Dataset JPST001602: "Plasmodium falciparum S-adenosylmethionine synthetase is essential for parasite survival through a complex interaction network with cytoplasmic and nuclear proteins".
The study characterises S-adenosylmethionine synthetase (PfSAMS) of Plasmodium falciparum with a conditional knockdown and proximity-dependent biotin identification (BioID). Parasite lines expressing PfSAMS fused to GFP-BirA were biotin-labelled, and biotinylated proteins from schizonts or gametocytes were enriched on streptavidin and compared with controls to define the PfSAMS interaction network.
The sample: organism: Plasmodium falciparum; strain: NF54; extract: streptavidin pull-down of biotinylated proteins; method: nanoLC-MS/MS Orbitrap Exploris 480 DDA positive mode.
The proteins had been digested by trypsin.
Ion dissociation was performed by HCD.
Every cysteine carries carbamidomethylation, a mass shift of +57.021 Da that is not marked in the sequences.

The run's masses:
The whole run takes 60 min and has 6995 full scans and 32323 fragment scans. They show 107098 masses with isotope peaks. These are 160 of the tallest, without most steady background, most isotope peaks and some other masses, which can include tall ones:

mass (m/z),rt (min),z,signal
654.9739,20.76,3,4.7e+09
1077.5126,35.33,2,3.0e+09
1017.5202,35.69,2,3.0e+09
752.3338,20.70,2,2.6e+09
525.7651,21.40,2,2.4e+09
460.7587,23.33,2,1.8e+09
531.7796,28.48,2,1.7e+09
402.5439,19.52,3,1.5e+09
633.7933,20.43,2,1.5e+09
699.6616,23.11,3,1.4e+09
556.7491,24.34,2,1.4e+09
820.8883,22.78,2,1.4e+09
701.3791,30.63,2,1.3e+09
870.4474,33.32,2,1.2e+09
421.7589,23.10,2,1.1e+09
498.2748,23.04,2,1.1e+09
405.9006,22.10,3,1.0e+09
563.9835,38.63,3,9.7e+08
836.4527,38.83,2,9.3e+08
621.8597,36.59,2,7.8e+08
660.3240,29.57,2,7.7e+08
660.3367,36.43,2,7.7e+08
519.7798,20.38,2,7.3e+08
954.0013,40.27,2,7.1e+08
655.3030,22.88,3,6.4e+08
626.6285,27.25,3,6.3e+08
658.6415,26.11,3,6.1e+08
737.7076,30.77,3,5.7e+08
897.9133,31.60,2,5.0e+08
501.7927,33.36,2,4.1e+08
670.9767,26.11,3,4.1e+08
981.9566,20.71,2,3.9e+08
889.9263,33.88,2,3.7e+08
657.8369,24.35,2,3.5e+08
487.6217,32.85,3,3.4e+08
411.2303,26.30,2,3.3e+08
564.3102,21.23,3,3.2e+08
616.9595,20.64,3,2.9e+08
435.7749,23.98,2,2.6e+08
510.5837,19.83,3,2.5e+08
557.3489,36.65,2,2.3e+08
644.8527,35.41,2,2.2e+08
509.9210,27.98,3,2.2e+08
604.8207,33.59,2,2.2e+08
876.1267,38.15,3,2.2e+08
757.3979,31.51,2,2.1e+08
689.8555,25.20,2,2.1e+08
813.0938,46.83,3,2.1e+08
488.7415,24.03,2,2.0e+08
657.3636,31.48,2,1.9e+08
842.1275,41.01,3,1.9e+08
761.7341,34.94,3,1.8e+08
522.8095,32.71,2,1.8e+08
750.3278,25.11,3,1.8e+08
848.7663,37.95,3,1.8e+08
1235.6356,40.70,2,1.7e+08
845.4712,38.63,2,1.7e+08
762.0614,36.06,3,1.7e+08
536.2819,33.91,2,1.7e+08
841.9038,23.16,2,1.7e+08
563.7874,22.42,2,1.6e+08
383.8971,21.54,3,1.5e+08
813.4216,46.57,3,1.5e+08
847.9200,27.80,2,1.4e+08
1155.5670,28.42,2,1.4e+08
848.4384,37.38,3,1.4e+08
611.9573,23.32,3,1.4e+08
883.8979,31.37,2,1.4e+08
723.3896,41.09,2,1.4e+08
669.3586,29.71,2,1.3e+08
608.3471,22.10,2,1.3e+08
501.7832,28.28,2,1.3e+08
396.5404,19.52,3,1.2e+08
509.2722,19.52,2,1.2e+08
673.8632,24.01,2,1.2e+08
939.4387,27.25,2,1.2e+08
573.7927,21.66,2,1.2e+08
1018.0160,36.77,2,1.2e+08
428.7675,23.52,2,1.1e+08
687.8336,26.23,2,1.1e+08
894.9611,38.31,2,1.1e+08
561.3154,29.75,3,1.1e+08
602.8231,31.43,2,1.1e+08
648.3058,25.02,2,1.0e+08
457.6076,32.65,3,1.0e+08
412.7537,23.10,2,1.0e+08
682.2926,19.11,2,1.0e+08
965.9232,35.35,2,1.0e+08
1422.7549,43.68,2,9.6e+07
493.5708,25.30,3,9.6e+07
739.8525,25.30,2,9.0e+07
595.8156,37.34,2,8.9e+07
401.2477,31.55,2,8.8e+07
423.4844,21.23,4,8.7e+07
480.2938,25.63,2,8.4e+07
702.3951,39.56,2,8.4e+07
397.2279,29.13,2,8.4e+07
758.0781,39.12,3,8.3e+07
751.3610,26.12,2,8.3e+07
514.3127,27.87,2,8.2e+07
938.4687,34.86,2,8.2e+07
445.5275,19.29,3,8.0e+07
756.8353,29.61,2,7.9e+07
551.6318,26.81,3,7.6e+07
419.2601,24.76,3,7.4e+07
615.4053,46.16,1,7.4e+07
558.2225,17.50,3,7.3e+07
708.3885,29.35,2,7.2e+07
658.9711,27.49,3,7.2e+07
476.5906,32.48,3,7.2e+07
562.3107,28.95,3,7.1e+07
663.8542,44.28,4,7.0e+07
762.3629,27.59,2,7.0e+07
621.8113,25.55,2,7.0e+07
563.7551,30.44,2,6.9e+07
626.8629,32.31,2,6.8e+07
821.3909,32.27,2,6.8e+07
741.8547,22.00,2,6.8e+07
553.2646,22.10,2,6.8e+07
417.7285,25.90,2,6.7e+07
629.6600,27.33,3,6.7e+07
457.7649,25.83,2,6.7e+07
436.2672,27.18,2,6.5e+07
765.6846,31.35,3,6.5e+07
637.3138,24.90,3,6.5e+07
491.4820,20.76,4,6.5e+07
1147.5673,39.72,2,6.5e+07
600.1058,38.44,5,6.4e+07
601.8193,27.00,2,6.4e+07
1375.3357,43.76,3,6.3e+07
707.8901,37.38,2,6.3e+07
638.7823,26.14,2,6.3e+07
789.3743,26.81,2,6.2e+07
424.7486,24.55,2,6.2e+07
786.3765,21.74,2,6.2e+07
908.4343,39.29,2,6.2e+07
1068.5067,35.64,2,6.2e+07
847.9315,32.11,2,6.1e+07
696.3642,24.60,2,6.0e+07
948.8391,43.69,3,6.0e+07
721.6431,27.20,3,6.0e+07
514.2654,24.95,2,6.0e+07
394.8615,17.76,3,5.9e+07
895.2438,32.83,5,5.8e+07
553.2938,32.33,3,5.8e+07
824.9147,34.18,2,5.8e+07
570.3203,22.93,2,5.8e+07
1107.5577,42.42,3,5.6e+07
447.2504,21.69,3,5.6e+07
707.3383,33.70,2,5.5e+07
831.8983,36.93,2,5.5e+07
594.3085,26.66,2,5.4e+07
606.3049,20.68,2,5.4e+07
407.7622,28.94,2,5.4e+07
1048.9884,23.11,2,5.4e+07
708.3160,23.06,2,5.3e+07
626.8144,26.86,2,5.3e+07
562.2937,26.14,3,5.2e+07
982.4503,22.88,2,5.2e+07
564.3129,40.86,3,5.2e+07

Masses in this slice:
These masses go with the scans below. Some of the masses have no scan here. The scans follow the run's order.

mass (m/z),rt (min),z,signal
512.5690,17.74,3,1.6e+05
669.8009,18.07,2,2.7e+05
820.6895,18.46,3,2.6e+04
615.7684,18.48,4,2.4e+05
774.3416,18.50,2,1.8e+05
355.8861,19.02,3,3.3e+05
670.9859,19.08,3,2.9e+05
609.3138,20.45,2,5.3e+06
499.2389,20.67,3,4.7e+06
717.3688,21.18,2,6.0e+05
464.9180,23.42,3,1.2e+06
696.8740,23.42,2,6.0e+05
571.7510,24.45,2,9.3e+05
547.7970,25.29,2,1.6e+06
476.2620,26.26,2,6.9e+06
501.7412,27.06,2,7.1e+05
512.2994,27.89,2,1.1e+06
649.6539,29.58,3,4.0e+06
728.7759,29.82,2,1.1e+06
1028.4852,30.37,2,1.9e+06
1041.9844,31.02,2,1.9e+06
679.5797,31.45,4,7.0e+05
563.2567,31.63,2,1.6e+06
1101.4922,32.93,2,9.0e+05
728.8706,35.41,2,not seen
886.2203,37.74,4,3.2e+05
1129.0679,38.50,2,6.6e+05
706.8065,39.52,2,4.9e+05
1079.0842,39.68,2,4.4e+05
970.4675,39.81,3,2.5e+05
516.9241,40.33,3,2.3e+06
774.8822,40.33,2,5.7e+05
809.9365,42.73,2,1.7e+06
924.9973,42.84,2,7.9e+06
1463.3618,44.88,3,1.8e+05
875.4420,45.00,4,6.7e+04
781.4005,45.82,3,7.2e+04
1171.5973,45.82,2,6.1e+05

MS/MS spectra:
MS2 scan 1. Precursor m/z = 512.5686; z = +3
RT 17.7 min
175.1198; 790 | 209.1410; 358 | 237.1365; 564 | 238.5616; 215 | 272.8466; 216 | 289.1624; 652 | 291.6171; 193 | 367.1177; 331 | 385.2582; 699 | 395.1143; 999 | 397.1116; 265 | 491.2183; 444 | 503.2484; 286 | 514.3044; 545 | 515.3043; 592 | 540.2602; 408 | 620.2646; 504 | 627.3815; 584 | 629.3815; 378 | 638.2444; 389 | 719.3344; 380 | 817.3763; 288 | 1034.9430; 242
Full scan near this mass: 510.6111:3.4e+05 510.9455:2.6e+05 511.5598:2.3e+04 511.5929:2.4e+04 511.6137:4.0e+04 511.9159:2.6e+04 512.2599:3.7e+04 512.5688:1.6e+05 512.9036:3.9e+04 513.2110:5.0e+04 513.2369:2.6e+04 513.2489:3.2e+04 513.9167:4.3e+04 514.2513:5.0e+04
Top hit: HVYGTMQVESDNR
Confidence: 0.99
Matched peaks: y1 175.1198, a2 209.1410, b2 237.1365, y2 289.1624, y4 491.2183, b5-H2O 540.2602, y5 620.2646, y6 719.3344, b7 817.3763

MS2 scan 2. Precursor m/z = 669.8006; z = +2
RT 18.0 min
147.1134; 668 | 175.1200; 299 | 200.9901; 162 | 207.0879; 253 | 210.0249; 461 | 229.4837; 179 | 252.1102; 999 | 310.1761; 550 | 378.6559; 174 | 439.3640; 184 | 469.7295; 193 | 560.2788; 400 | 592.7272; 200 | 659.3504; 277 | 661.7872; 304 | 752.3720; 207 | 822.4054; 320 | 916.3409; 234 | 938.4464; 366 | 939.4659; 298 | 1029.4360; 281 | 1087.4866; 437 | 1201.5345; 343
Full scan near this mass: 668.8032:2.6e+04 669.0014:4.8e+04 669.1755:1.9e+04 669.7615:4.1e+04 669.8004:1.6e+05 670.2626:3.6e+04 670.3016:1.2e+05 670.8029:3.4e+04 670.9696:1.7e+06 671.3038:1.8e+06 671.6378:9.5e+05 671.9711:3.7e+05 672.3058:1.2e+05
Top hit: HNFENNCIYK
Confidence: 0.99
Matched peaks: y1 147.1134, b2 252.1102, y2 310.1761, b6++ 378.6559, b7 916.3409, b8 1029.4360, y8 1087.4866, y9 1201.5345

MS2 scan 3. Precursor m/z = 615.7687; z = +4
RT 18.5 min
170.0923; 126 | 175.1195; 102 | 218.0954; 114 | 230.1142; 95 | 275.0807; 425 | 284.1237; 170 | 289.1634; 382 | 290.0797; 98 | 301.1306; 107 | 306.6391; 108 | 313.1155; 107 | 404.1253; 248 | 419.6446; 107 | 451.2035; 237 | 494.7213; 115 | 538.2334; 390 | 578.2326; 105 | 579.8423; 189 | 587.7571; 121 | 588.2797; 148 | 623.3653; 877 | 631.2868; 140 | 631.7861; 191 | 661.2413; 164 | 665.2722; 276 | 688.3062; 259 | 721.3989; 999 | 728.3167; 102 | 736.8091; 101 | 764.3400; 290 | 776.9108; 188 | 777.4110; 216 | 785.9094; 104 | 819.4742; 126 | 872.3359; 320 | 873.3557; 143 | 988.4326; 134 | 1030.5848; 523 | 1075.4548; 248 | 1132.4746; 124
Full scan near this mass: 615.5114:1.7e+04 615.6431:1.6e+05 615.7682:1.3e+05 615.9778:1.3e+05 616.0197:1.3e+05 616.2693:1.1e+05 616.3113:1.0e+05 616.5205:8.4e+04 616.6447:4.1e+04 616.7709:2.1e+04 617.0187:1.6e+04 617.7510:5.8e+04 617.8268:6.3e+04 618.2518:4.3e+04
Top hit: NMYHDPNVNNSVSSHVCTDNR
Confidence: 0.99
Matched peaks: y1 175.1195, a2 218.0954, y2 289.1634, y7+++ 301.1306, y7++ 451.2035, y8++ 494.7213, y9++ 538.2334, y10++ 587.7571, y11++ 631.2868, y11++ isotope 631.7861, b5 661.2413, y5 665.2722, y12++ 688.3062, b13++ 736.8091, y6 764.3400, b7 872.3359, y8 988.4326, y9 1075.4548

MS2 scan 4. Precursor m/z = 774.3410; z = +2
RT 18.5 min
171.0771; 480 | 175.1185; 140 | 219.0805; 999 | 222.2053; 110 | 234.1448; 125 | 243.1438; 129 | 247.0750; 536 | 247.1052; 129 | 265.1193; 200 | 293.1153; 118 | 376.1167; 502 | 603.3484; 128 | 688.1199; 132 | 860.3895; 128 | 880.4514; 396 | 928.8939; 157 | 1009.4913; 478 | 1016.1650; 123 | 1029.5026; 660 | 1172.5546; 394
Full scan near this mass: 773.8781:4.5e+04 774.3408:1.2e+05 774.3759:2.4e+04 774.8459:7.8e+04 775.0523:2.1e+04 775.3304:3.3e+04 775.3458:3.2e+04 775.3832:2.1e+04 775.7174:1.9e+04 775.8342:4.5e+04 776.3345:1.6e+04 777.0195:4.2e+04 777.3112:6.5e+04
Top hit: DMEYEYNDVNKK
Confidence: 0.90
Matched peaks: a2 219.0805, int(NK) 243.1438, b2 247.0750, int(EY-CO) 265.1193, int(EY) 293.1153, b3 376.1167, y5 603.3484, y7 880.4514, y8 1009.4913, y9 1172.5546

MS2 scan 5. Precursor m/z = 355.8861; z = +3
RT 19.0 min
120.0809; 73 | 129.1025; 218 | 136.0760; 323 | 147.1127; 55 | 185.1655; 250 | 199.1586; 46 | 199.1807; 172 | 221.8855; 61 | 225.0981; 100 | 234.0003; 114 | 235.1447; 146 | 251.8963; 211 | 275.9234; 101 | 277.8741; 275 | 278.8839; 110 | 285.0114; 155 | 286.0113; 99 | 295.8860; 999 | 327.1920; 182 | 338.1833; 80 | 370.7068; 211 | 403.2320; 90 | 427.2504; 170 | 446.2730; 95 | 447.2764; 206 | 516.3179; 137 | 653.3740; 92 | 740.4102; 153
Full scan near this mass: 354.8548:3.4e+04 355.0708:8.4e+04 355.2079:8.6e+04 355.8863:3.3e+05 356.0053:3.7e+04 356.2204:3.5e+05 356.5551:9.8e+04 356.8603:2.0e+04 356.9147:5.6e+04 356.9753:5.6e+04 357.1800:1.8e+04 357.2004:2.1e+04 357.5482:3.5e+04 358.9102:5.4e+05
Top hit: VLLSHIQQK
Confidence: 0.99
Matched peaks: y1-H2O 129.1025, y1 147.1127, a2 185.1655, y5++ 327.1920, int(LSH) 338.1833, y6++ 370.7068, y3 403.2320, y7++ 427.2504, y4 516.3179, y5 653.3740, y6 740.4102

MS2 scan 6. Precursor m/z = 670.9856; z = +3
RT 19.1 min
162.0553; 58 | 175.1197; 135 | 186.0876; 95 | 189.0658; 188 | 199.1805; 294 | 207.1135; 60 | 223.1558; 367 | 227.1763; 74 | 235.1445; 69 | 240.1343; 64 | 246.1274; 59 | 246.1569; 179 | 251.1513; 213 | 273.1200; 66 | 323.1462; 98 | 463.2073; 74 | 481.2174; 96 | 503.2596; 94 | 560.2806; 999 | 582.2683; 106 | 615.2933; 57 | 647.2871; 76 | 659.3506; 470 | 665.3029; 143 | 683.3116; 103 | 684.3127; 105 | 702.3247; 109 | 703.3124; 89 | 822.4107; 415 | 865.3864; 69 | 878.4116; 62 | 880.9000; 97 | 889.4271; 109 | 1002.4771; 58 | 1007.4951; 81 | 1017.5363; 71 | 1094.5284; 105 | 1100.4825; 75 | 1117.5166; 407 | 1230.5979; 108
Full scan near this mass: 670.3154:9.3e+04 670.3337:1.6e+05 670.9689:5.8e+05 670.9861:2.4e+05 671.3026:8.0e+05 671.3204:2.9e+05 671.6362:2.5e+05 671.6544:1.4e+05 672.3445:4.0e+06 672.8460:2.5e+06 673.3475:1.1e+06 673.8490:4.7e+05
Top hit: HISYNSYEKEEEQNLK
Confidence: 0.90
Matched peaks: a2 223.1558, b2 251.1513, b5 615.2933, precursor-NH3+++ 665.3029, b6-H2O 684.3127, b6 702.3247, b7 865.3864, y14++ 880.9000, y7 889.4271, y8 1017.5363

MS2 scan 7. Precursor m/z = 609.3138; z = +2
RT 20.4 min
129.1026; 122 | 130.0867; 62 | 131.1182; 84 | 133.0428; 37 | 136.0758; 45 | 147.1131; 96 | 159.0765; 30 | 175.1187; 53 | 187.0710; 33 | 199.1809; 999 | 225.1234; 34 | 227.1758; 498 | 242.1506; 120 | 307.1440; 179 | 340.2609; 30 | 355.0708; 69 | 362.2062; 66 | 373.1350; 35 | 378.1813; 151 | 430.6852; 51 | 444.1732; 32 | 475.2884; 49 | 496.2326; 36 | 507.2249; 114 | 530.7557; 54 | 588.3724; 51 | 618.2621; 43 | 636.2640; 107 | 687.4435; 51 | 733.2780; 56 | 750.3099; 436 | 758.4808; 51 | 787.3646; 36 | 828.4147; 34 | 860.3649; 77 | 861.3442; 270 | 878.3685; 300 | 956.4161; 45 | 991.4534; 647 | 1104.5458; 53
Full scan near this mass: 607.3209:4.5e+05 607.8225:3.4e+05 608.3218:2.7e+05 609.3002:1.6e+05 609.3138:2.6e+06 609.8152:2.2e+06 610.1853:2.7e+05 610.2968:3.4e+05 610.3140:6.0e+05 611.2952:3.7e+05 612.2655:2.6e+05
Top hit: LIIQNEEACK
Confidence: 0.99
Matched peaks: y1-H2O 129.1026, y1-NH3 130.0867, Imm-C(cam) 133.0428, y1 147.1131, a2 199.1809, b2 227.1758, int(IQ) 242.1506, y2 307.1440, b3 340.2609, int(NEE) 373.1350, y3 378.1813, y7-H2O++ 430.6852, int(NEEA) 444.1732, y8++ 496.2326, y4 507.2249, y5-H2O 618.2621, y5 636.2640, y6-NH3 733.2780, y6 750.3099, y7-H2O 860.3649, y7-NH3 861.3442, y7 878.3685, y8 991.4534, y9 1104.5458

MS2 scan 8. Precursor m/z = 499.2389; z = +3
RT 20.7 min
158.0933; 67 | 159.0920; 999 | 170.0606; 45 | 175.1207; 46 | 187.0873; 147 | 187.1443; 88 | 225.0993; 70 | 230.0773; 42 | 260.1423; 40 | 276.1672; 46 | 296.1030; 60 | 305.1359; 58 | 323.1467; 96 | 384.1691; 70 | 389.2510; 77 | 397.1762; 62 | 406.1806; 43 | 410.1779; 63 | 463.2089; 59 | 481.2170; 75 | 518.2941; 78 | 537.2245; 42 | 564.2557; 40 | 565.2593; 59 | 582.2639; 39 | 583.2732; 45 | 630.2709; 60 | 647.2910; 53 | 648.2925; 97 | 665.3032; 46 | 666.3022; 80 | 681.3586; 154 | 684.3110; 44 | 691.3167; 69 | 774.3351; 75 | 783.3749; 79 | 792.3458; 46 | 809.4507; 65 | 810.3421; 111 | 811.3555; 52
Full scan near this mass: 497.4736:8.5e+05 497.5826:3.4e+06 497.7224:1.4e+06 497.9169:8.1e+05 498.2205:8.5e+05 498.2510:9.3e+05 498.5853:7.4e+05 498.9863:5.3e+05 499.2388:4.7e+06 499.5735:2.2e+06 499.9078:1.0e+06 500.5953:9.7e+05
Top hit: NDDDNIKYEITR
Confidence: 0.99
Matched peaks: y1-NH3 158.0933, y1 175.1207, b2 230.0773, y2 276.1672, y3 389.2510, y4 518.2941, y5 681.3586, y6 809.4507

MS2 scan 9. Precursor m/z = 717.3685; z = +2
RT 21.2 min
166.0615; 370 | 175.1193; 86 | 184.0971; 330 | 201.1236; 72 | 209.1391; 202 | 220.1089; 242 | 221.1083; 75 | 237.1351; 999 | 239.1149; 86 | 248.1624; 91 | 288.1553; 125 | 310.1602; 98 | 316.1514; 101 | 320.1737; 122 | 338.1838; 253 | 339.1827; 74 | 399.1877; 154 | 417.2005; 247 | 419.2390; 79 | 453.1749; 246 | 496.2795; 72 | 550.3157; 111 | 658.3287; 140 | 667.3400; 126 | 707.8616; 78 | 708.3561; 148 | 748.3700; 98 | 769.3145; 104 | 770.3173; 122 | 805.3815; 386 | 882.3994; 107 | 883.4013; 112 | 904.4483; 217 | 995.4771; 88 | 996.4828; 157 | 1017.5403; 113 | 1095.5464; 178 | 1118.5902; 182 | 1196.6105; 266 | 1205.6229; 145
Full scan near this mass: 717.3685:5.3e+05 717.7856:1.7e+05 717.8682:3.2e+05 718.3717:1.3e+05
Top hit: unknown

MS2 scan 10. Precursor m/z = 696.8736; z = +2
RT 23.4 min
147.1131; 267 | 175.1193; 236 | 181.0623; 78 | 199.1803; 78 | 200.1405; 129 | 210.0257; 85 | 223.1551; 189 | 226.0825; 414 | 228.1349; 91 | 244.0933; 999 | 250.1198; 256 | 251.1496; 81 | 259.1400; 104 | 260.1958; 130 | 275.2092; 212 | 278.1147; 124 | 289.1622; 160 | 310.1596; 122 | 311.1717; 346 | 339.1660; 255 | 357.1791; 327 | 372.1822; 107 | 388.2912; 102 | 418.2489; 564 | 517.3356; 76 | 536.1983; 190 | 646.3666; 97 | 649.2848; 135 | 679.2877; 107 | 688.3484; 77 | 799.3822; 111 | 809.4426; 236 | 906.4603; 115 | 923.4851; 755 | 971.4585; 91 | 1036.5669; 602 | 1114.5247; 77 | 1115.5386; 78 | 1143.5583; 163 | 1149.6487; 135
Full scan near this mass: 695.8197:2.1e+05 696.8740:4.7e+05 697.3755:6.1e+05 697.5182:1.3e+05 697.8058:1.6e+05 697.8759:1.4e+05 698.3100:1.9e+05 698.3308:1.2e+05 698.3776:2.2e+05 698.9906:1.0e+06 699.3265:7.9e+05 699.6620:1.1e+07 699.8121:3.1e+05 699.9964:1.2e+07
Top hit: ENIINYEEIKK
Confidence: 0.99
Matched peaks: y1 147.1131, int(NI-CO) 200.1405, b2-H2O 226.0825, int(NI) 228.1349, b2 244.0933, int(NY-CO) 250.1198, y2 275.2092, int(NY) 278.1147, b3-H2O 339.1660, b3 357.1791, y3 388.2912, y4 517.3356, int(NYEE) 536.1983, precursor-NH3++ 688.3484, y6 809.4426, y7-NH3 906.4603, y7 923.4851, y8 1036.5669, y9 1149.6487

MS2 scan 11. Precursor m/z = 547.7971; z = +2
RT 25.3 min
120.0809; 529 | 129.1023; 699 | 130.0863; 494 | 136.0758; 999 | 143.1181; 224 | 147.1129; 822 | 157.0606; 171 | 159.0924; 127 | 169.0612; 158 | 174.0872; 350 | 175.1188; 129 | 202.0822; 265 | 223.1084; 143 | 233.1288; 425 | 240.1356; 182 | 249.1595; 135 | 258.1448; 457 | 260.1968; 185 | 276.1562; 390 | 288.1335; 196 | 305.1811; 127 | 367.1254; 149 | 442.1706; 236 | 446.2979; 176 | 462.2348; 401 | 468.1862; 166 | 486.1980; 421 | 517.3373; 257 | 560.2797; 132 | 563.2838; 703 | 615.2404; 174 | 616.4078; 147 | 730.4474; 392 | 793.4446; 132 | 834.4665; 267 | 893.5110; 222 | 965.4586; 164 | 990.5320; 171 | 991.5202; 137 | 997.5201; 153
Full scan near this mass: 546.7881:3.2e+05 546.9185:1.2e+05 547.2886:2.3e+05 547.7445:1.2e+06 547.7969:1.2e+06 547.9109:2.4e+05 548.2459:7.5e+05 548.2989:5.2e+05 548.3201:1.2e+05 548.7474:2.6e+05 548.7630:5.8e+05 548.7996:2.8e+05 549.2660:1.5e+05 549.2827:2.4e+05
Top hit: NSYNVASVIK
Confidence: 0.99
Matched peaks: y1-H2O 129.1023, y1-NH3 130.0863, Imm-Y 136.0758, y1 147.1129, a2 174.0872, b2 202.0822, int(VAS-H2O) 240.1356, int(VAS) 258.1448, y2 260.1968, y4 446.2979, y5 517.3373, y6 616.4078, y7 730.4474, y8 893.5110

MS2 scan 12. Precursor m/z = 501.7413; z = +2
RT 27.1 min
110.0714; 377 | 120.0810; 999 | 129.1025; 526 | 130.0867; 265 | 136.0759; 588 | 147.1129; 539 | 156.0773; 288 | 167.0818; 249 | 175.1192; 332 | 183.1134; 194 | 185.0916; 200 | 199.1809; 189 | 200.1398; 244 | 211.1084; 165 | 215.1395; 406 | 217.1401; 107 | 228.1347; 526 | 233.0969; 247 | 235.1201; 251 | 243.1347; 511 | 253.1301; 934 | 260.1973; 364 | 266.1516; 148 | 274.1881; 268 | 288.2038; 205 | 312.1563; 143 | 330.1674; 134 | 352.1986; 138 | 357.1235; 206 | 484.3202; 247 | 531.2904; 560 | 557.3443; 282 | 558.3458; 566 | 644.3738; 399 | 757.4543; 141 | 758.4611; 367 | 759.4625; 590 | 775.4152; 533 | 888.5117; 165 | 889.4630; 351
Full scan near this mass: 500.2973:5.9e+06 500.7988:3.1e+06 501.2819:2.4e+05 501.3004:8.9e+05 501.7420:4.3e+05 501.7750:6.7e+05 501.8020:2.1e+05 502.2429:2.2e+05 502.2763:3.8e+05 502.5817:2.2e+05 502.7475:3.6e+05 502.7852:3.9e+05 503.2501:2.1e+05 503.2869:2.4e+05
Top hit: EMNIYVPH
Confidence: 0.50
Matched peaks: Imm-H 110.0714, Imm-Y 136.0759, y1 156.0773, a2 233.0969, y2-H2O 235.1201, y2 253.1301, y3 352.1986, b3-H2O 357.1235

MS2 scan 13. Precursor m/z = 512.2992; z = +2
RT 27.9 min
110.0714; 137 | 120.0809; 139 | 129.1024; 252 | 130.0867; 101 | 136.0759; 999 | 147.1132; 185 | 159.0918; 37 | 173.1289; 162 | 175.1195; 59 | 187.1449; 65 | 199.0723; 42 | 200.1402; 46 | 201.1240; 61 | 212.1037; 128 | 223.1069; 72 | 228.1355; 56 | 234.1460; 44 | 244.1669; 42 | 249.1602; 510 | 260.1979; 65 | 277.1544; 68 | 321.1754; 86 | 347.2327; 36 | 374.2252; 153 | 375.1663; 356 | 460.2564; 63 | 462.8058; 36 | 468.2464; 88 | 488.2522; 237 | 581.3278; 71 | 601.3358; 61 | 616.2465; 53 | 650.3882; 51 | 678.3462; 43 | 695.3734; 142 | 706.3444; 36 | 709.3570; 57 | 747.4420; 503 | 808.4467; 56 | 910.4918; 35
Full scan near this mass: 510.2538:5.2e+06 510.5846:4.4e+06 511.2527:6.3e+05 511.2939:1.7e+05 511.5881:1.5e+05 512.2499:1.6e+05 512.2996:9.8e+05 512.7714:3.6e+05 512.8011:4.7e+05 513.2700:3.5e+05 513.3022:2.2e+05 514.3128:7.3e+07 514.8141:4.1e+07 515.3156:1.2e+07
Top hit: IYPNYIIK
Confidence: 0.99
Matched peaks: y1-H2O 129.1024, y1-NH3 130.0867, Imm-Y 136.0759, y1 147.1132, int(PN) 212.1037, a2 249.1602, y2 260.1979, b2 277.1544, y6++ 374.2252, int(YPN) 375.1663, a4 460.2564, b4 488.2522, int(PNYII) 601.3358, y5 650.3882, y6 747.4420

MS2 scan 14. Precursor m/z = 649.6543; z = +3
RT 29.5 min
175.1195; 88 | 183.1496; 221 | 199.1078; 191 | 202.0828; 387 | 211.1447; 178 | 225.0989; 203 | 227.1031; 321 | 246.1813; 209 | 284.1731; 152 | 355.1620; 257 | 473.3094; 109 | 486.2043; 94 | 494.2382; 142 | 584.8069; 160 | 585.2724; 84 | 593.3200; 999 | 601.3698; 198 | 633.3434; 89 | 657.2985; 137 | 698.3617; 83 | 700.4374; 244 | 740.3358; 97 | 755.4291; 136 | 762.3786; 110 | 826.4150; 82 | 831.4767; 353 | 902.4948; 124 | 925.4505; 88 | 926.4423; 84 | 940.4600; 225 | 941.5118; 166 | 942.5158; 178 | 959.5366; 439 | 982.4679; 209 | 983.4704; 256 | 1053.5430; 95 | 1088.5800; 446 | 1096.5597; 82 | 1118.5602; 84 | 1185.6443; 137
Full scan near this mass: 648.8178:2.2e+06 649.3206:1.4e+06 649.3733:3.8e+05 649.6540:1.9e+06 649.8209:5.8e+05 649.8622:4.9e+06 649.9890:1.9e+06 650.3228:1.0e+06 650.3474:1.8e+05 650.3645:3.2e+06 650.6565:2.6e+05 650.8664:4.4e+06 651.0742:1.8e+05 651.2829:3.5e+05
Top hit: HSPTAYTADTFMQVIHK
Confidence: 0.90
Matched peaks: b2 225.0989, y2 284.1731, b5 494.2382, b6 657.2985, b7-H2O 740.3358, y6 755.4291, y7 902.4948, y9 1118.5602
Probable co-eluting peptide: LPEQMVQNIVK (2+), giving b2 211.1447, y2 246.1813, y4 473.3094, y5 601.3698, b6 698.3617, y6 700.4374, b7 826.4150, y7 831.4767, b8 940.4600, y8 959.5366, b9 1053.5430, y9 1088.5800

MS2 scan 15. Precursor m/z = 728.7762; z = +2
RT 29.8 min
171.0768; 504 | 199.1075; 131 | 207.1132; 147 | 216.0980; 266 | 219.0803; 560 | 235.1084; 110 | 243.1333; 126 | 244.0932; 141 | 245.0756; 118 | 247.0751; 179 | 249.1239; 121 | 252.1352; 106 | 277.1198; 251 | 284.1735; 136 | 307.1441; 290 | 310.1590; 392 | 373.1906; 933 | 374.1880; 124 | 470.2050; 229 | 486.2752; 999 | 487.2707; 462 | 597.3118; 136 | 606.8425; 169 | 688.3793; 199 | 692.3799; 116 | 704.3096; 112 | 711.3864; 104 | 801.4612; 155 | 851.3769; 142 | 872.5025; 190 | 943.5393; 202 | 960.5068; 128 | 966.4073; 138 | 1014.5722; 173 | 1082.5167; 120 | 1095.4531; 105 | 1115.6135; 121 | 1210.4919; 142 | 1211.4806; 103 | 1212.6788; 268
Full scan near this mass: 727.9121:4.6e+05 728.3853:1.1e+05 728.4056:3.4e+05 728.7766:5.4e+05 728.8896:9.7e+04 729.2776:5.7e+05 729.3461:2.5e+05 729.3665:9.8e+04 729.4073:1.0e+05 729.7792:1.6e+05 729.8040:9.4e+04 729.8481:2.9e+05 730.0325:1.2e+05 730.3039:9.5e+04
Top hit: DMDEDFSFYCK
Confidence: 0.99
Matched peaks: a2 219.0803, b2 247.0751, y2 307.1441, y3 470.2050, y5 704.3096, y6 851.3769, y7 966.4073, y8 1095.4531

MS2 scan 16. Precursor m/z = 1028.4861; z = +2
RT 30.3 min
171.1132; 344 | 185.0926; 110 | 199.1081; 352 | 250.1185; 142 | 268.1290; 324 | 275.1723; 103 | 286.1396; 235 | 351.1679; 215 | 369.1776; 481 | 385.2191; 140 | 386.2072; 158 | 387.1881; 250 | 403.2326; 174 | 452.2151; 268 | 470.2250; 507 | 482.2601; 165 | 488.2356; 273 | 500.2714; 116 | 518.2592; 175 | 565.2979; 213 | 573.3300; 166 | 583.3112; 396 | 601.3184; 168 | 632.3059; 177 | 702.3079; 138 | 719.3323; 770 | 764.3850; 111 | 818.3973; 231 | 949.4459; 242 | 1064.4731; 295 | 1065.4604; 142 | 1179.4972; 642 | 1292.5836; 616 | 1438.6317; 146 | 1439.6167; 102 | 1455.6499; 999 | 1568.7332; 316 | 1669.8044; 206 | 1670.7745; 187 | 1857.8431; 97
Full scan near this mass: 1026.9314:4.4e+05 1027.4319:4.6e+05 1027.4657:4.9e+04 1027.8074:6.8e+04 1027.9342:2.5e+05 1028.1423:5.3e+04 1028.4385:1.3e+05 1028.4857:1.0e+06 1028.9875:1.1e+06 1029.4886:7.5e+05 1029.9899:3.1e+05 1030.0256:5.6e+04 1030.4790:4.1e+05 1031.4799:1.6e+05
Top hit: TPSTTIYLDDMVSNDQQK
Confidence: 0.99
Matched peaks: a2 171.1132, int(PS) 185.0926, b2 199.1081, b3-H2O 268.1290, y2 275.1723, b3 286.1396, b4-H2O 369.1776, y3-H2O 385.2191, y3-NH3 386.2072, b4 387.1881, y3 403.2326, b5-H2O 470.2250, b5 488.2356, int(PSTTI) 500.2714, y4 518.2592, a6 573.3300, b6-H2O 583.3112, b6 601.3184, y5 632.3059, y6-NH3 702.3079, y6 719.3323, b7 764.3850, y7 818.3973, y8 949.4459, y9 1064.4731, y10 1179.4972, y11 1292.5836, y12-NH3 1438.6317, y12 1455.6499, y13 1568.7332, y16 1857.8431

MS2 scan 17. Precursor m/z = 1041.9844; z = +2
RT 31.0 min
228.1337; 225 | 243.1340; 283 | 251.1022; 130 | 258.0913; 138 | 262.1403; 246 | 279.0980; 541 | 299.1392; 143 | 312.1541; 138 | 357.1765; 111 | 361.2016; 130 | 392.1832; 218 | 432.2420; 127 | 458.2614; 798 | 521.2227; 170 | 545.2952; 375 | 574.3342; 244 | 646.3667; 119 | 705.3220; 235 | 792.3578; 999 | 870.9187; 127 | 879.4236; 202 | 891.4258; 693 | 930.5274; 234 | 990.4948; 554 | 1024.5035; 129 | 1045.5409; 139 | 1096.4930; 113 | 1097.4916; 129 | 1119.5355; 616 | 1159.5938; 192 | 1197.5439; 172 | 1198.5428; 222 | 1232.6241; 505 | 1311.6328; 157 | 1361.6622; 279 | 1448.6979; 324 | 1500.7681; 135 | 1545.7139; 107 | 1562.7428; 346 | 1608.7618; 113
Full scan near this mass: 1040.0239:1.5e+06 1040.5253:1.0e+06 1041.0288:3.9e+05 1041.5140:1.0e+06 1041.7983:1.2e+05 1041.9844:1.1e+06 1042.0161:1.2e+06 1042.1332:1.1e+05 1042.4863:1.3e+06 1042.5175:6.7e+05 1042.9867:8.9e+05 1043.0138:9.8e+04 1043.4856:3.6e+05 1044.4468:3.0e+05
Top hit: YDLENSELEVVSCSPVDK
Confidence: 0.99
Matched peaks: int(LE) 243.1340, a2 251.1022, y2 262.1403, b2 279.0980, int(PVD) 312.1541, int(LEN) 357.1765, b3 392.1832, y4 458.2614, b4 521.2227, y5 545.2952, y6 705.3220, y7 792.3578, y8 891.4258, y9 990.4948, y10 1119.5355, y11 1232.6241, y12 1361.6622, y13 1448.6979, y14-NH3 1545.7139, y14 1562.7428

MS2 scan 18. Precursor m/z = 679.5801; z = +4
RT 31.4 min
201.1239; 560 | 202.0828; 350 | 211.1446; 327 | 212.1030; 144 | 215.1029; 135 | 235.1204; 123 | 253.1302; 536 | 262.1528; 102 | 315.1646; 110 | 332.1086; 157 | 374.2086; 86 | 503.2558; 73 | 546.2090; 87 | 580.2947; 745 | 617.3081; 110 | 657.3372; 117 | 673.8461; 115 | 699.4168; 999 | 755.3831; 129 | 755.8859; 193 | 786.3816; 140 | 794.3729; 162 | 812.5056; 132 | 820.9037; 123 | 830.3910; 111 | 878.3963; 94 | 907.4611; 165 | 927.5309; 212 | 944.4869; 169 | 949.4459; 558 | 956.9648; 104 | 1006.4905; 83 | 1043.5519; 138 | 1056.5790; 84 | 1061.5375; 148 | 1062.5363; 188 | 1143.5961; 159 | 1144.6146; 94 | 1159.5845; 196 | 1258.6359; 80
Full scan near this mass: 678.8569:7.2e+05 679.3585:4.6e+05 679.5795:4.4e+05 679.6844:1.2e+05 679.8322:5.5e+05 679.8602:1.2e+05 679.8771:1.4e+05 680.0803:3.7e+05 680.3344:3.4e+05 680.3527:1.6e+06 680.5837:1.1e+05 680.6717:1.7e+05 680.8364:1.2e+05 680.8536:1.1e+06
Top hit: DIPNYSISNAMYLNIKDEDDTKR
Confidence: 0.90
Matched peaks: a2 201.1239, y10++ 617.3081, y11++ 673.8461, y12++ 755.3831, y12++ isotope 755.8859, b7-NH3 786.3816, y13++ 820.9037, y7 878.3963, y16++ 956.9648, y8 1006.4905

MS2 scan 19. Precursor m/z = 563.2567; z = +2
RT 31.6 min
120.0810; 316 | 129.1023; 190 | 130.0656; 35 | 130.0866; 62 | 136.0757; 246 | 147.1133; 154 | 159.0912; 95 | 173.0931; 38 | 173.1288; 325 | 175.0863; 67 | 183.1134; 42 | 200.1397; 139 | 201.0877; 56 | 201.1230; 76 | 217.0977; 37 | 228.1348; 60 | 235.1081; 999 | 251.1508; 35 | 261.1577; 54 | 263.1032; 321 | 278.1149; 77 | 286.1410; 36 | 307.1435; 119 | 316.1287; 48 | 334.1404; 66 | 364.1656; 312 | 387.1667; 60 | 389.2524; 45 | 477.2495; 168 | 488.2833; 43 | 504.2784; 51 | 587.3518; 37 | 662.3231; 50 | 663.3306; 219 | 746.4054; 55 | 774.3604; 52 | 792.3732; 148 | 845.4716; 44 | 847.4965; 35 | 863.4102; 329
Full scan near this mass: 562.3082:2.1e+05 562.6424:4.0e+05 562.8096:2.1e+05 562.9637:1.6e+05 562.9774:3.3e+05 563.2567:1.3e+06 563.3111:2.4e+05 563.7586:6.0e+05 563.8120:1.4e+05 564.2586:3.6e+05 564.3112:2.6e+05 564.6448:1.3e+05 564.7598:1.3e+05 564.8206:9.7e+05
Top hit: DFAEWIGCK
Confidence: 0.99
Matched peaks: Imm-F 120.0810, y1-H2O 129.1023, y1-NH3 130.0866, y1 147.1133, Imm-W 159.0912, int(AE-CO) 173.0931, int(AE) 201.0877, a2 235.1081, b2 263.1032, y2 307.1435, b3-H2O 316.1287, b3 334.1404, y3 364.1656, int(AEW) 387.1667, y4 477.2495, y5 663.3306, y6-H2O 774.3604, y6 792.3732, y7 863.4102

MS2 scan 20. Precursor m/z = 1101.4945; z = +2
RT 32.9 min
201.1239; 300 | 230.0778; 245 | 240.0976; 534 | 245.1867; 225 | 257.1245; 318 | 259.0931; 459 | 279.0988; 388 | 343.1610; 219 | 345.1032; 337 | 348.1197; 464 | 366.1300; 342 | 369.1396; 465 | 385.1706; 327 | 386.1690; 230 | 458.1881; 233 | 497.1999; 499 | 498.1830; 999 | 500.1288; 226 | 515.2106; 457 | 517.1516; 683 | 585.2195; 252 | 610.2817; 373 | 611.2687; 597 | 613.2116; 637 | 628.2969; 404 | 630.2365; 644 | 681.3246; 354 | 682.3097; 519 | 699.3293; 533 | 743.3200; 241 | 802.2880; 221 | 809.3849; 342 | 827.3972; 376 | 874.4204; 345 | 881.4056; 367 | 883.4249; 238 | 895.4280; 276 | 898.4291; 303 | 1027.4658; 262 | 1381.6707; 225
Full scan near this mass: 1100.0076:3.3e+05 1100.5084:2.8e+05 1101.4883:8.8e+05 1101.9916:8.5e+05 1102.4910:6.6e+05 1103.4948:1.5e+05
Top hit: QQEELAQAEEGDLGDDNDLL
Confidence: 0.99
Matched peaks: int(DN) 230.0778, b2-NH3 240.0976, y2 245.1867, b2 257.1245, int(EE) 259.0931, int(NDL) 343.1610, int(DDN) 345.1032, b3-NH3 369.1396, b3 386.1690, int(QAEE) 458.1881, b4-H2O 497.1999, b4-NH3 498.1830, b4 515.2106, b5-H2O 610.2817, b5-NH3 611.2687, b5 628.2969, b6-H2O 681.3246, b6-NH3 682.3097, b6 699.3293, y7-H2O 743.3200, b7-H2O 809.3849, b7 827.3972, y8 874.4204, b8-NH3 881.4056, b8 898.4291, b9 1027.4658

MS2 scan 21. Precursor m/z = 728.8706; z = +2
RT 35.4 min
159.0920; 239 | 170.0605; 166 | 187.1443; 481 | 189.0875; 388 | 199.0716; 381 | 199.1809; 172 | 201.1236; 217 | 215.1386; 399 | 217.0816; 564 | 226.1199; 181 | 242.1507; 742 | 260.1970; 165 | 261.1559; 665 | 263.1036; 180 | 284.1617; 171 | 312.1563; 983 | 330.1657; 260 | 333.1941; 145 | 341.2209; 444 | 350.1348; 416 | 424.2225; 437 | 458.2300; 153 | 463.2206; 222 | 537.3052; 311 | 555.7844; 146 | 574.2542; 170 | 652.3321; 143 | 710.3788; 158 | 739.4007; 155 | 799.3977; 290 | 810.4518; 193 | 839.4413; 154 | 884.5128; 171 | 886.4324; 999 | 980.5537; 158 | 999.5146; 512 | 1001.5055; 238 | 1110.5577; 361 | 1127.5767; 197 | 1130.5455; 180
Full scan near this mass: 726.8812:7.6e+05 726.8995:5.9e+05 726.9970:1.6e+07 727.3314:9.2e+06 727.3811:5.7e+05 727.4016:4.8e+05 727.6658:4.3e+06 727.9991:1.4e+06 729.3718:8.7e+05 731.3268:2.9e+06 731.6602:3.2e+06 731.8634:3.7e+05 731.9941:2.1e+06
Top hit: DTLQLSFDLYNK
Confidence: 0.99
Matched peaks: int(TL-CO) 187.1443, a2 189.0875, b2-H2O 199.0716, int(LS) 201.1236, int(TL) 215.1386, b2 217.0816, int(LQ) 242.1507, y2 261.1559, int(FD) 263.1036, b3-H2O 312.1563, b3 330.1657, int(SFD) 350.1348, y3 424.2225, b4 458.2300, int(LSFD) 463.2206, y4 537.3052, y9-NH3++ 555.7844, y5 652.3321, y6 799.3977, y7 886.4324, y8 999.5146, y9-NH3 1110.5577, y9 1127.5767

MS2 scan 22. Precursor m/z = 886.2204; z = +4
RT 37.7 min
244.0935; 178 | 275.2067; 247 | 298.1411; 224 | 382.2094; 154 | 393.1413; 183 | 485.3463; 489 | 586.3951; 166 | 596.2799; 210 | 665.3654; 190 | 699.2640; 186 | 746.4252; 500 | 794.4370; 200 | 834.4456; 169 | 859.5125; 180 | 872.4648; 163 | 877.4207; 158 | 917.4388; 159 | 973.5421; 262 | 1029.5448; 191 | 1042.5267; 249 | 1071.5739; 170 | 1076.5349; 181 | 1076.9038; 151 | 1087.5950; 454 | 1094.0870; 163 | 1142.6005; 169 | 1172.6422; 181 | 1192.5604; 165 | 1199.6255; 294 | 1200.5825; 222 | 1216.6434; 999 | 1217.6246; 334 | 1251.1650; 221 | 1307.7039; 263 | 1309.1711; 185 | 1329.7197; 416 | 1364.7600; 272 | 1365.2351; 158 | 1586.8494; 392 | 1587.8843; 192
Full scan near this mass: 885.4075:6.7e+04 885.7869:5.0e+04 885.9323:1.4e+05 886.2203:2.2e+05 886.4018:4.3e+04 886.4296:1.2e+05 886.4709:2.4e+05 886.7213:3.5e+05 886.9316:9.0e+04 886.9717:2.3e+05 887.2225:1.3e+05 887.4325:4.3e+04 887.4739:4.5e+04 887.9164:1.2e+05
Top hit: VSENNGDVILSIDKEQTIGSLIENNICTPIKK
Confidence: 0.90
Matched peaks: int(EN) 244.0935, y2 275.2067, b3-H2O 298.1411, y4 485.3463, y5 586.3951, y11++ 665.3654, b7-NH3 699.2640, y6 746.4252, y22+++ 834.4456, y7 859.5125, y8 973.5421, y18++ 1029.5448, y9 1087.5950, y20-NH3++ 1142.6005, y10-NH3 1199.6255, y10 1216.6434, y22++ 1251.1650, y23++ 1307.7039, y11 1329.7197, y14 1586.8494

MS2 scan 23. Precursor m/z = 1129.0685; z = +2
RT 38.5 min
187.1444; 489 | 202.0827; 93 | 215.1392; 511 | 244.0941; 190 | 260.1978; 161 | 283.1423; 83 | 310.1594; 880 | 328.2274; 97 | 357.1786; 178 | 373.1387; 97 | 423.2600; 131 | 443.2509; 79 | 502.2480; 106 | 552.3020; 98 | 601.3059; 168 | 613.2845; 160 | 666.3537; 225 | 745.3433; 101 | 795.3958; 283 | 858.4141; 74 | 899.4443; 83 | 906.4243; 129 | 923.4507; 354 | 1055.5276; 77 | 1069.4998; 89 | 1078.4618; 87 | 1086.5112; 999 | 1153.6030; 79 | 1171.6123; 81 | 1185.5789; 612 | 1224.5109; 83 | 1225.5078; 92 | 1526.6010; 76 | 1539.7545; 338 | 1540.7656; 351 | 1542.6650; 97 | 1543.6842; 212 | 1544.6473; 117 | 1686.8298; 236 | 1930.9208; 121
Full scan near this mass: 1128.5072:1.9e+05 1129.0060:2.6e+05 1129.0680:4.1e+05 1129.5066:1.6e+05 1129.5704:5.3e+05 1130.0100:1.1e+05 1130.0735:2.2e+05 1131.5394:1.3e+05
Top hit: TLLDQFK(+226.08)VYQENEYIK
Confidence: 0.90
Matched peaks: a2 187.1444, b2 215.1392, int(DQ) 244.0941, y2 260.1978, b3 328.2274, int(LDQ) 357.1786, int(ENE) 373.1387, y3 423.2600, b4 443.2509, int(FK(+226.08)) 502.2480, y4 552.3020, y5 666.3537, y6 795.3958, y12-NH3++ 899.4443, y7-NH3 906.4243, y7 923.4507, b7-NH3 1055.5276, y8-NH3 1069.4998, y8 1086.5112, b8-H2O 1153.6030, b8 1171.6123, y9 1185.5789, y10 1539.7545, y10 isotope 1540.7656, y11 1686.8298

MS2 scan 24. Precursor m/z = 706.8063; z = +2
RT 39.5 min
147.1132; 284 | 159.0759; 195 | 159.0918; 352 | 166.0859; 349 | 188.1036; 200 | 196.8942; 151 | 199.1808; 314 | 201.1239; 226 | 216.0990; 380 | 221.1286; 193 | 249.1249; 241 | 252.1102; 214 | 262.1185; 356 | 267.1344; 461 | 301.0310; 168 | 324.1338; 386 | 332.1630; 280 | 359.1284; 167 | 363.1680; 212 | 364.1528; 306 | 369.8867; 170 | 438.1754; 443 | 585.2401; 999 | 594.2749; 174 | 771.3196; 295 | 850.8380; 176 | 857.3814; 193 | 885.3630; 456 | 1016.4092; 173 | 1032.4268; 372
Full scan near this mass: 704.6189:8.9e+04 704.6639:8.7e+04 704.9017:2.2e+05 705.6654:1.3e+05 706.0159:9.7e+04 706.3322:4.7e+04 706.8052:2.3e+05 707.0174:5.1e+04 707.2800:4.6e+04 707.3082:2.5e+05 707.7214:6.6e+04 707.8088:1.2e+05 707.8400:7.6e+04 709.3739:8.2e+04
Top hit: DAHNFWNFNTF
Confidence: 0.99
Matched peaks: a2 159.0759, Imm-W 159.0918, y1 166.0859, int(NT-CO) 188.1036, int(NT) 216.0990, y2-H2O 249.1249, int(HN) 252.1102, int(NF) 262.1185, y2 267.1344, b3 324.1338, y3-H2O 363.1680, y3-NH3 364.1528, b4 438.1754, b5 585.2401, b6 771.3196, b7 885.3630, b8 1032.4268

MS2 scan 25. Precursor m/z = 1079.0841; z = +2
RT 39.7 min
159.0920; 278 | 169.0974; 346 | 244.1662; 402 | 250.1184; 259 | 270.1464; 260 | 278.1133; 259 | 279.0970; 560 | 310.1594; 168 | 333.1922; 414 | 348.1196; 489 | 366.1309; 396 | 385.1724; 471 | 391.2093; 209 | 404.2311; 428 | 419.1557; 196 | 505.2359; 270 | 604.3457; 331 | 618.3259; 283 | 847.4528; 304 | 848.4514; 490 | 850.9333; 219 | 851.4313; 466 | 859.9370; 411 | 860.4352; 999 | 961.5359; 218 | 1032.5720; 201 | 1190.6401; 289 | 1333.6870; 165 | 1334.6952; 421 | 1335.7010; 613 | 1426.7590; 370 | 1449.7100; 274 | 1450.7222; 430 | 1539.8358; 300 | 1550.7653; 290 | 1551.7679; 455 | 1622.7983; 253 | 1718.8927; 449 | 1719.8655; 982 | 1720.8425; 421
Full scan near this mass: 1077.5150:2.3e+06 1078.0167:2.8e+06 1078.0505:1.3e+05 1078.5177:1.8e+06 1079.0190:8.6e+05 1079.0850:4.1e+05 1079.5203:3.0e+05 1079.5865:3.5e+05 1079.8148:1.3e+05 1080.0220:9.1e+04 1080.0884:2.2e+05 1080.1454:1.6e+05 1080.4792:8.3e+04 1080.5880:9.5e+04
Top hit: NYLNIITNEGNINDVILPK
Confidence: 0.90
Matched peaks: y2 244.1662, a2 250.1184, b2 278.1133, b4 505.2359, b5 618.3259, y13 1426.7590, y14 1539.8358
Probable co-eluting peptide: YDSAPATDGSGTALGWTVAWK (2+), giving b2 279.0970, y2 333.1922, b3 366.1309, y3 404.2311, y5 604.3457, y13 1333.6870

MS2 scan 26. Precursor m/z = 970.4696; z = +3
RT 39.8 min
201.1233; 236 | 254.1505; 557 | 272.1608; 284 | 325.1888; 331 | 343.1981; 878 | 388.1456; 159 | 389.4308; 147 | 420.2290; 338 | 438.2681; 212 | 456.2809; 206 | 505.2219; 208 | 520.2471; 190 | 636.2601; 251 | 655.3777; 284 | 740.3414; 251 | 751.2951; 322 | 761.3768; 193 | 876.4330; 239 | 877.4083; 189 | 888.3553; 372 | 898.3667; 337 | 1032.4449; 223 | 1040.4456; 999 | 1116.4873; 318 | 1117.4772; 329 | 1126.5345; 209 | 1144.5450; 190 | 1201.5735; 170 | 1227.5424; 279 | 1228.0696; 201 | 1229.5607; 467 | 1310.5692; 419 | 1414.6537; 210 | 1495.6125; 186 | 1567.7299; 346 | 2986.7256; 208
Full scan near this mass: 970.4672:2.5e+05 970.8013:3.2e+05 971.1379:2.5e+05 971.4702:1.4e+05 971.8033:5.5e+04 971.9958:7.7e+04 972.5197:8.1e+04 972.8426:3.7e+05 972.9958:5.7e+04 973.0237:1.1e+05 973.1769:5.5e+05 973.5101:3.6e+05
Top hit: ASIALPDVHAGYGFSIGNVAAFDMDNEK
Confidence: 0.90
Matched peaks: int(SI) 201.1233, b3-H2O 254.1505, b3 272.1608, b4-H2O 325.1888, b4 343.1981, b5-H2O 438.2681, b5 456.2809, y4 505.2219, y5 636.2601, y6 751.2951, y7 898.3667, y9 1040.4456, y23++ 1227.5424, y12 1310.5692

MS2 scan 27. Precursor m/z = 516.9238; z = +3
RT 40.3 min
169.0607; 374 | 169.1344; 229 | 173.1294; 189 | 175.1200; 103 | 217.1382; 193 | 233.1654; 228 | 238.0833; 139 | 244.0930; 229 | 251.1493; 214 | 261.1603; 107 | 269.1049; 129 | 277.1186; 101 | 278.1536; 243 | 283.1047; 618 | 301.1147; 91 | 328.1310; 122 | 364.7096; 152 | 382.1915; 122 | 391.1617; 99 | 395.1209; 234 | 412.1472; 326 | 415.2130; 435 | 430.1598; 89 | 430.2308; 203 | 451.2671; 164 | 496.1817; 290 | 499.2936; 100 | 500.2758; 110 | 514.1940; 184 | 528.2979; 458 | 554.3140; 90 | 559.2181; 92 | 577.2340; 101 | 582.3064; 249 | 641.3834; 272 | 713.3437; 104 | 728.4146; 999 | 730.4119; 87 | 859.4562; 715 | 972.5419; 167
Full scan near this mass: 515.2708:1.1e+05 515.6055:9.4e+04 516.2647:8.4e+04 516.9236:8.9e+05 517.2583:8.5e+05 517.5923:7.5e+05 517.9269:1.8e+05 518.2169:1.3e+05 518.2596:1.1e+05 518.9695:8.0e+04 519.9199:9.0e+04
Top hit: EGNEFLMSILHMK
Confidence: 0.99
Matched peaks: b2-H2O 169.0607, int(FL-CO) 233.1654, int(NE) 244.0930, int(LH) 251.1493, int(FL) 261.1603, int(HM) 269.1049, int(EF) 277.1186, y2 278.1536, b3-H2O 283.1047, b3 301.1147, y6++ 364.7096, int(LHM) 382.1915, int(NEF) 391.1617, b4-H2O 412.1472, y3 415.2130, b4 430.1598, y7++ 430.2308, int(SILH) 451.2671, y4 528.2979, b5-H2O 559.2181, b5 577.2340, y5 641.3834, y6 728.4146, y7 859.4562, y8 972.5419

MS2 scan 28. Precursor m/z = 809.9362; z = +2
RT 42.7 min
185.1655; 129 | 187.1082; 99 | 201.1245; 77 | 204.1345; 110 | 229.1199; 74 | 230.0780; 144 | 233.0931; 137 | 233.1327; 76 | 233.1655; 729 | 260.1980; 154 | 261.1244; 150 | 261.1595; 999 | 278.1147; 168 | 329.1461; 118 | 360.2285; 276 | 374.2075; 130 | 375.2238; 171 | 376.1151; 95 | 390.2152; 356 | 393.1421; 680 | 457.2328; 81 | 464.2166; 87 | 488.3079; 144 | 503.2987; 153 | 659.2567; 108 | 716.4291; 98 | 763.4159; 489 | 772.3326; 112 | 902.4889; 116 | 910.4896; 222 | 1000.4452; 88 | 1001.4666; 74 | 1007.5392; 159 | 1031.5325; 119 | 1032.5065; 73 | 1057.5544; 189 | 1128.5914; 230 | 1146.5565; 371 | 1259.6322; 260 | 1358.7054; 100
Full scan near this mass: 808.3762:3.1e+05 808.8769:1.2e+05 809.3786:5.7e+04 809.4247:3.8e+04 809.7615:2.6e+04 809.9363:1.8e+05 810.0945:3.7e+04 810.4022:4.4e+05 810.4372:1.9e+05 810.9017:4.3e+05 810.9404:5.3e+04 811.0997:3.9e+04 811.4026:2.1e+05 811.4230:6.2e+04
Top hit: LFVLDEADDLIDIK
Confidence: 0.99
Matched peaks: int(LD-CO) 201.1245, int(LD) 229.1199, a2 233.1655, y2 260.1980, b2 261.1595, b3 360.2285, y3 375.2238, int(VLDE) 457.2328, y4 488.3079, y6 716.4291, y8 902.4889, y9 1031.5325, y10 1146.5565, y11 1259.6322, y12 1358.7054
Probable co-eluting peptide: YNDVAFFPYIWGK (2+), giving y2 204.1345, b2 278.1147, y3 390.2152, b3 393.1421, y4 503.2987, y6 763.4159, y8 1057.5544, y9 1128.5914

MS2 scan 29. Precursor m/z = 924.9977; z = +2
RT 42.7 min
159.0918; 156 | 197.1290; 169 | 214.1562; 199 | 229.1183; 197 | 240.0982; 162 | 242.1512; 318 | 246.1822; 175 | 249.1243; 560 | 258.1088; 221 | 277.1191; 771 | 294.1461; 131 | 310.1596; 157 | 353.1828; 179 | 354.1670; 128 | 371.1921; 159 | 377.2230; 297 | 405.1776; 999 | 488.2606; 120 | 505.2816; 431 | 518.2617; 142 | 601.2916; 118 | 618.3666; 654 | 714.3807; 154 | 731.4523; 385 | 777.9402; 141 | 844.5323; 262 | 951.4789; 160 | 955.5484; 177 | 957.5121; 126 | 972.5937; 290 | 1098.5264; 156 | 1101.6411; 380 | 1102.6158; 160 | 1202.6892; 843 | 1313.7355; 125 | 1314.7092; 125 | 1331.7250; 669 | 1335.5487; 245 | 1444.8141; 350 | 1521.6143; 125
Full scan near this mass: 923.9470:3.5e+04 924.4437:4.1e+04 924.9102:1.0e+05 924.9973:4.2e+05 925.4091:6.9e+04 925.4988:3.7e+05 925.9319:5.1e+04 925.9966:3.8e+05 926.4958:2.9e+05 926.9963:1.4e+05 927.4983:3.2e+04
Top hit: FEQLETEQLLLQMVK
Confidence: 0.99
Matched peaks: int(QL-CO) 214.1562, int(EQ-H2O) 240.0982, int(QL) 242.1512, y2 246.1822, a2 249.1243, int(EQ) 258.1088, b2 277.1191, int(EQL-H2O) 353.1828, int(EQL) 371.1921, y3 377.2230, b3 405.1776, y4-NH3 488.2606, y4 505.2816, b4 518.2617, y5 618.3666, y6 731.4523, y13-H2O++ 777.9402, y7 844.5323, y8 972.5937, y9 1101.6411, y10 1202.6892, y11-NH3 1314.7092, y11 1331.7250, y12 1444.8141

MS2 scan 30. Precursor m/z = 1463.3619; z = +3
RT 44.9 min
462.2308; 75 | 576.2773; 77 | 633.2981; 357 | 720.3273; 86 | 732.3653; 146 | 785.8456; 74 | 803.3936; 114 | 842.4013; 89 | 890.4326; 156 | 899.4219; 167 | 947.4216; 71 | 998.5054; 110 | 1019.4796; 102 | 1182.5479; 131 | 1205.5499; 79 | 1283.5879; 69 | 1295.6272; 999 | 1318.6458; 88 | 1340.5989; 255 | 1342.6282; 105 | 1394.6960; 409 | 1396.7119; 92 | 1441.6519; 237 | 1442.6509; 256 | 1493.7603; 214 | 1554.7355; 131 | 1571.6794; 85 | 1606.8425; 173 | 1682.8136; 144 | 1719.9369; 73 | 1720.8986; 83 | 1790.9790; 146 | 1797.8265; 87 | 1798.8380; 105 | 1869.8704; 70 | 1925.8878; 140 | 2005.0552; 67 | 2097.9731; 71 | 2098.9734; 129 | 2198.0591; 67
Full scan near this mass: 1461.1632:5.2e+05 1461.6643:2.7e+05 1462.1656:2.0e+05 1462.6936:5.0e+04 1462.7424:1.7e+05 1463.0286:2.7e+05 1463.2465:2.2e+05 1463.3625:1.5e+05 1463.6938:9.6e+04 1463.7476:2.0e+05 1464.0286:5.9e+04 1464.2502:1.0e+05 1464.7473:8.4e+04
Top hit: no peptide assigned
A peptide near this m/z would explain some peaks: NM(+15.99)ITGTSQADVALLVVPAEVGGFEGAFSK (2+), giving y8 842.4013, y9 899.4219, b12 1205.5499, y13 1295.6272, y14 1394.6960, y15 1493.7603, y16 1606.8425, y17 1719.9369, y18 1790.9790, y20 2005.0552

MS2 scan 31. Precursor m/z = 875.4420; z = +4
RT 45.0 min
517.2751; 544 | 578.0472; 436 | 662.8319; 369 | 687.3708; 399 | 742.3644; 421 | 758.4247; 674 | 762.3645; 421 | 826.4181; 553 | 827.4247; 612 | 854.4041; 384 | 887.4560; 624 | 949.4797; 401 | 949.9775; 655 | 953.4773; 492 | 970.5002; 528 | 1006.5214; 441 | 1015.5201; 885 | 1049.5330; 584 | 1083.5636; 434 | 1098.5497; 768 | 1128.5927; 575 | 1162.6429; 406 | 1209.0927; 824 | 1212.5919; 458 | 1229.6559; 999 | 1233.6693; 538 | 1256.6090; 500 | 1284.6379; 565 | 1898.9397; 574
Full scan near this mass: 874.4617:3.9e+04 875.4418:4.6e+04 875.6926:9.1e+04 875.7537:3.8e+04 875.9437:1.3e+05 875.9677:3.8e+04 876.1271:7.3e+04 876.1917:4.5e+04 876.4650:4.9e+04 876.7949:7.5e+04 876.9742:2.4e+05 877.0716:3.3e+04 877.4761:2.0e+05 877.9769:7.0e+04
Top hit: ISANNLEEVLCGTSLFVVNNIEEEEEYKKK
Confidence: 0.90
Matched peaks: y10++ 662.8319, b7 742.3644, y13++ 826.4181, b8-NH3 854.4041, y15++ 949.4797, y15++ isotope 949.9775, y7 953.4773, b9 970.5002, y17++ 1049.5330, b10 1083.5636, y19++ 1128.5927, y21-NH3++ 1256.6090

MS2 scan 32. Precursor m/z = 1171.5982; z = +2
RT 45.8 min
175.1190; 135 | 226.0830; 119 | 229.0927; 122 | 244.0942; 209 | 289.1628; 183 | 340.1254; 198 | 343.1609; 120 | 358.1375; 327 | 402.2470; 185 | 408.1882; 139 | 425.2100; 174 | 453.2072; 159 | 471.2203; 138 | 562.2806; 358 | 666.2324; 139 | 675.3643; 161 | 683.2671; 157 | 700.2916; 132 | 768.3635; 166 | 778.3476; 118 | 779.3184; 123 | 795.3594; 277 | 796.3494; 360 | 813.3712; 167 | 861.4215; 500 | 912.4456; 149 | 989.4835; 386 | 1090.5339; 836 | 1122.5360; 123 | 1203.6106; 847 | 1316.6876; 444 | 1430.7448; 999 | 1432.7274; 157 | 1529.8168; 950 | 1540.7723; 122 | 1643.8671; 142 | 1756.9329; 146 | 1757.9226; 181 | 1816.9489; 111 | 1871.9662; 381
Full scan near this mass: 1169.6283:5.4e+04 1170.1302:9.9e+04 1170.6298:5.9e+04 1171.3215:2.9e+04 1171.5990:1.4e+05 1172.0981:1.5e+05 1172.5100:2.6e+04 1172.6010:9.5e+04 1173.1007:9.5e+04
Top hit: ENNIDNIVNLLTQGELCINR
Confidence: 0.99
Matched peaks: y1 175.1190, b2-H2O 226.0830, int(NN) 229.0927, b2 244.0942, y2 289.1628, b3-H2O 340.1254, int(NID) 343.1609, b3 358.1375, y3 402.2470, b4-H2O 453.2072, b4 471.2203, y4 562.2806, y5 675.3643, b6-NH3 683.2671, b6 700.2916, b7-H2O 795.3594, b7-NH3 796.3494, b7 813.3712, y7 861.4215, b8 912.4456, y8 989.4835, y9 1090.5339, b10-NH3 1122.5360, y10 1203.6106, y11 1316.6876, y12 1430.7448, y13 1529.8168, y15 1756.9329, y15 isotope 1757.9226, y16 1871.9662

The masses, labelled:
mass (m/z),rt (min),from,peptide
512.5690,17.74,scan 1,HVYGTMQVESDNR
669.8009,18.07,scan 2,HNFENNCIYK
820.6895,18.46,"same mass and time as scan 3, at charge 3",NMYHDPNVNNSVSSHVCTDNR
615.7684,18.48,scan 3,NMYHDPNVNNSVSSHVCTDNR
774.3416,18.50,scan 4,DMEYEYNDVNKK
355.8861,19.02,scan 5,VLLSHIQQK
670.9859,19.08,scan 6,HISYNSYEKEEEQNLK
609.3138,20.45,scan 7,LIIQNEEACK
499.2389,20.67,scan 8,NDDDNIKYEITR
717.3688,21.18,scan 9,unlabelled
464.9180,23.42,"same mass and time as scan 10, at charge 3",ENIINYEEIKK
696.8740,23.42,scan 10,ENIINYEEIKK
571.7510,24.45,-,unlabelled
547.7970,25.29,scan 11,NSYNVASVIK
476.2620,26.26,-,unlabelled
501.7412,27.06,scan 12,EMNIYVPH (uncertain)
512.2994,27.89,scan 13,IYPNYIIK
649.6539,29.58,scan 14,HSPTAYTADTFMQVIHK
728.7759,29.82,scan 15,DMDEDFSFYCK
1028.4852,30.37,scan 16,TPSTTIYLDDMVSNDQQK
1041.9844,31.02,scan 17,YDLENSELEVVSCSPVDK
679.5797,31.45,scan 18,DIPNYSISNAMYLNIKDEDDTKR
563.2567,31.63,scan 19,DFAEWIGCK
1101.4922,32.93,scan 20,QQEELAQAEEGDLGDDNDLL
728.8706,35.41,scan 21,DTLQLSFDLYNK
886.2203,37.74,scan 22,VSENNGDVILSIDKEQTIGSLIENNICTPIKK
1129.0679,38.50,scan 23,TLLDQFK(+226.08)VYQENEYIK
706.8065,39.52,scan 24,DAHNFWNFNTF
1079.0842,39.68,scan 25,NYLNIITNEGNINDVILPK
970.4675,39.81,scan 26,ASIALPDVHAGYGFSIGNVAAFDMDNEK
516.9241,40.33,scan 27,EGNEFLMSILHMK
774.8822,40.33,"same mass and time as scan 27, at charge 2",EGNEFLMSILHMK
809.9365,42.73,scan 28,LFVLDEADDLIDIK
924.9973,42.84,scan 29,FEQLETEQLLLQMVK
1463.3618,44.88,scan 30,unlabelled
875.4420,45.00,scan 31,ISANNLEEVLCGTSLFVVNNIEEEEEYKKK
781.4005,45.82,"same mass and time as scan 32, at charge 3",ENNIDNIVNLLTQGELCINR
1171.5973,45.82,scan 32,ENNIDNIVNLLTQGELCINR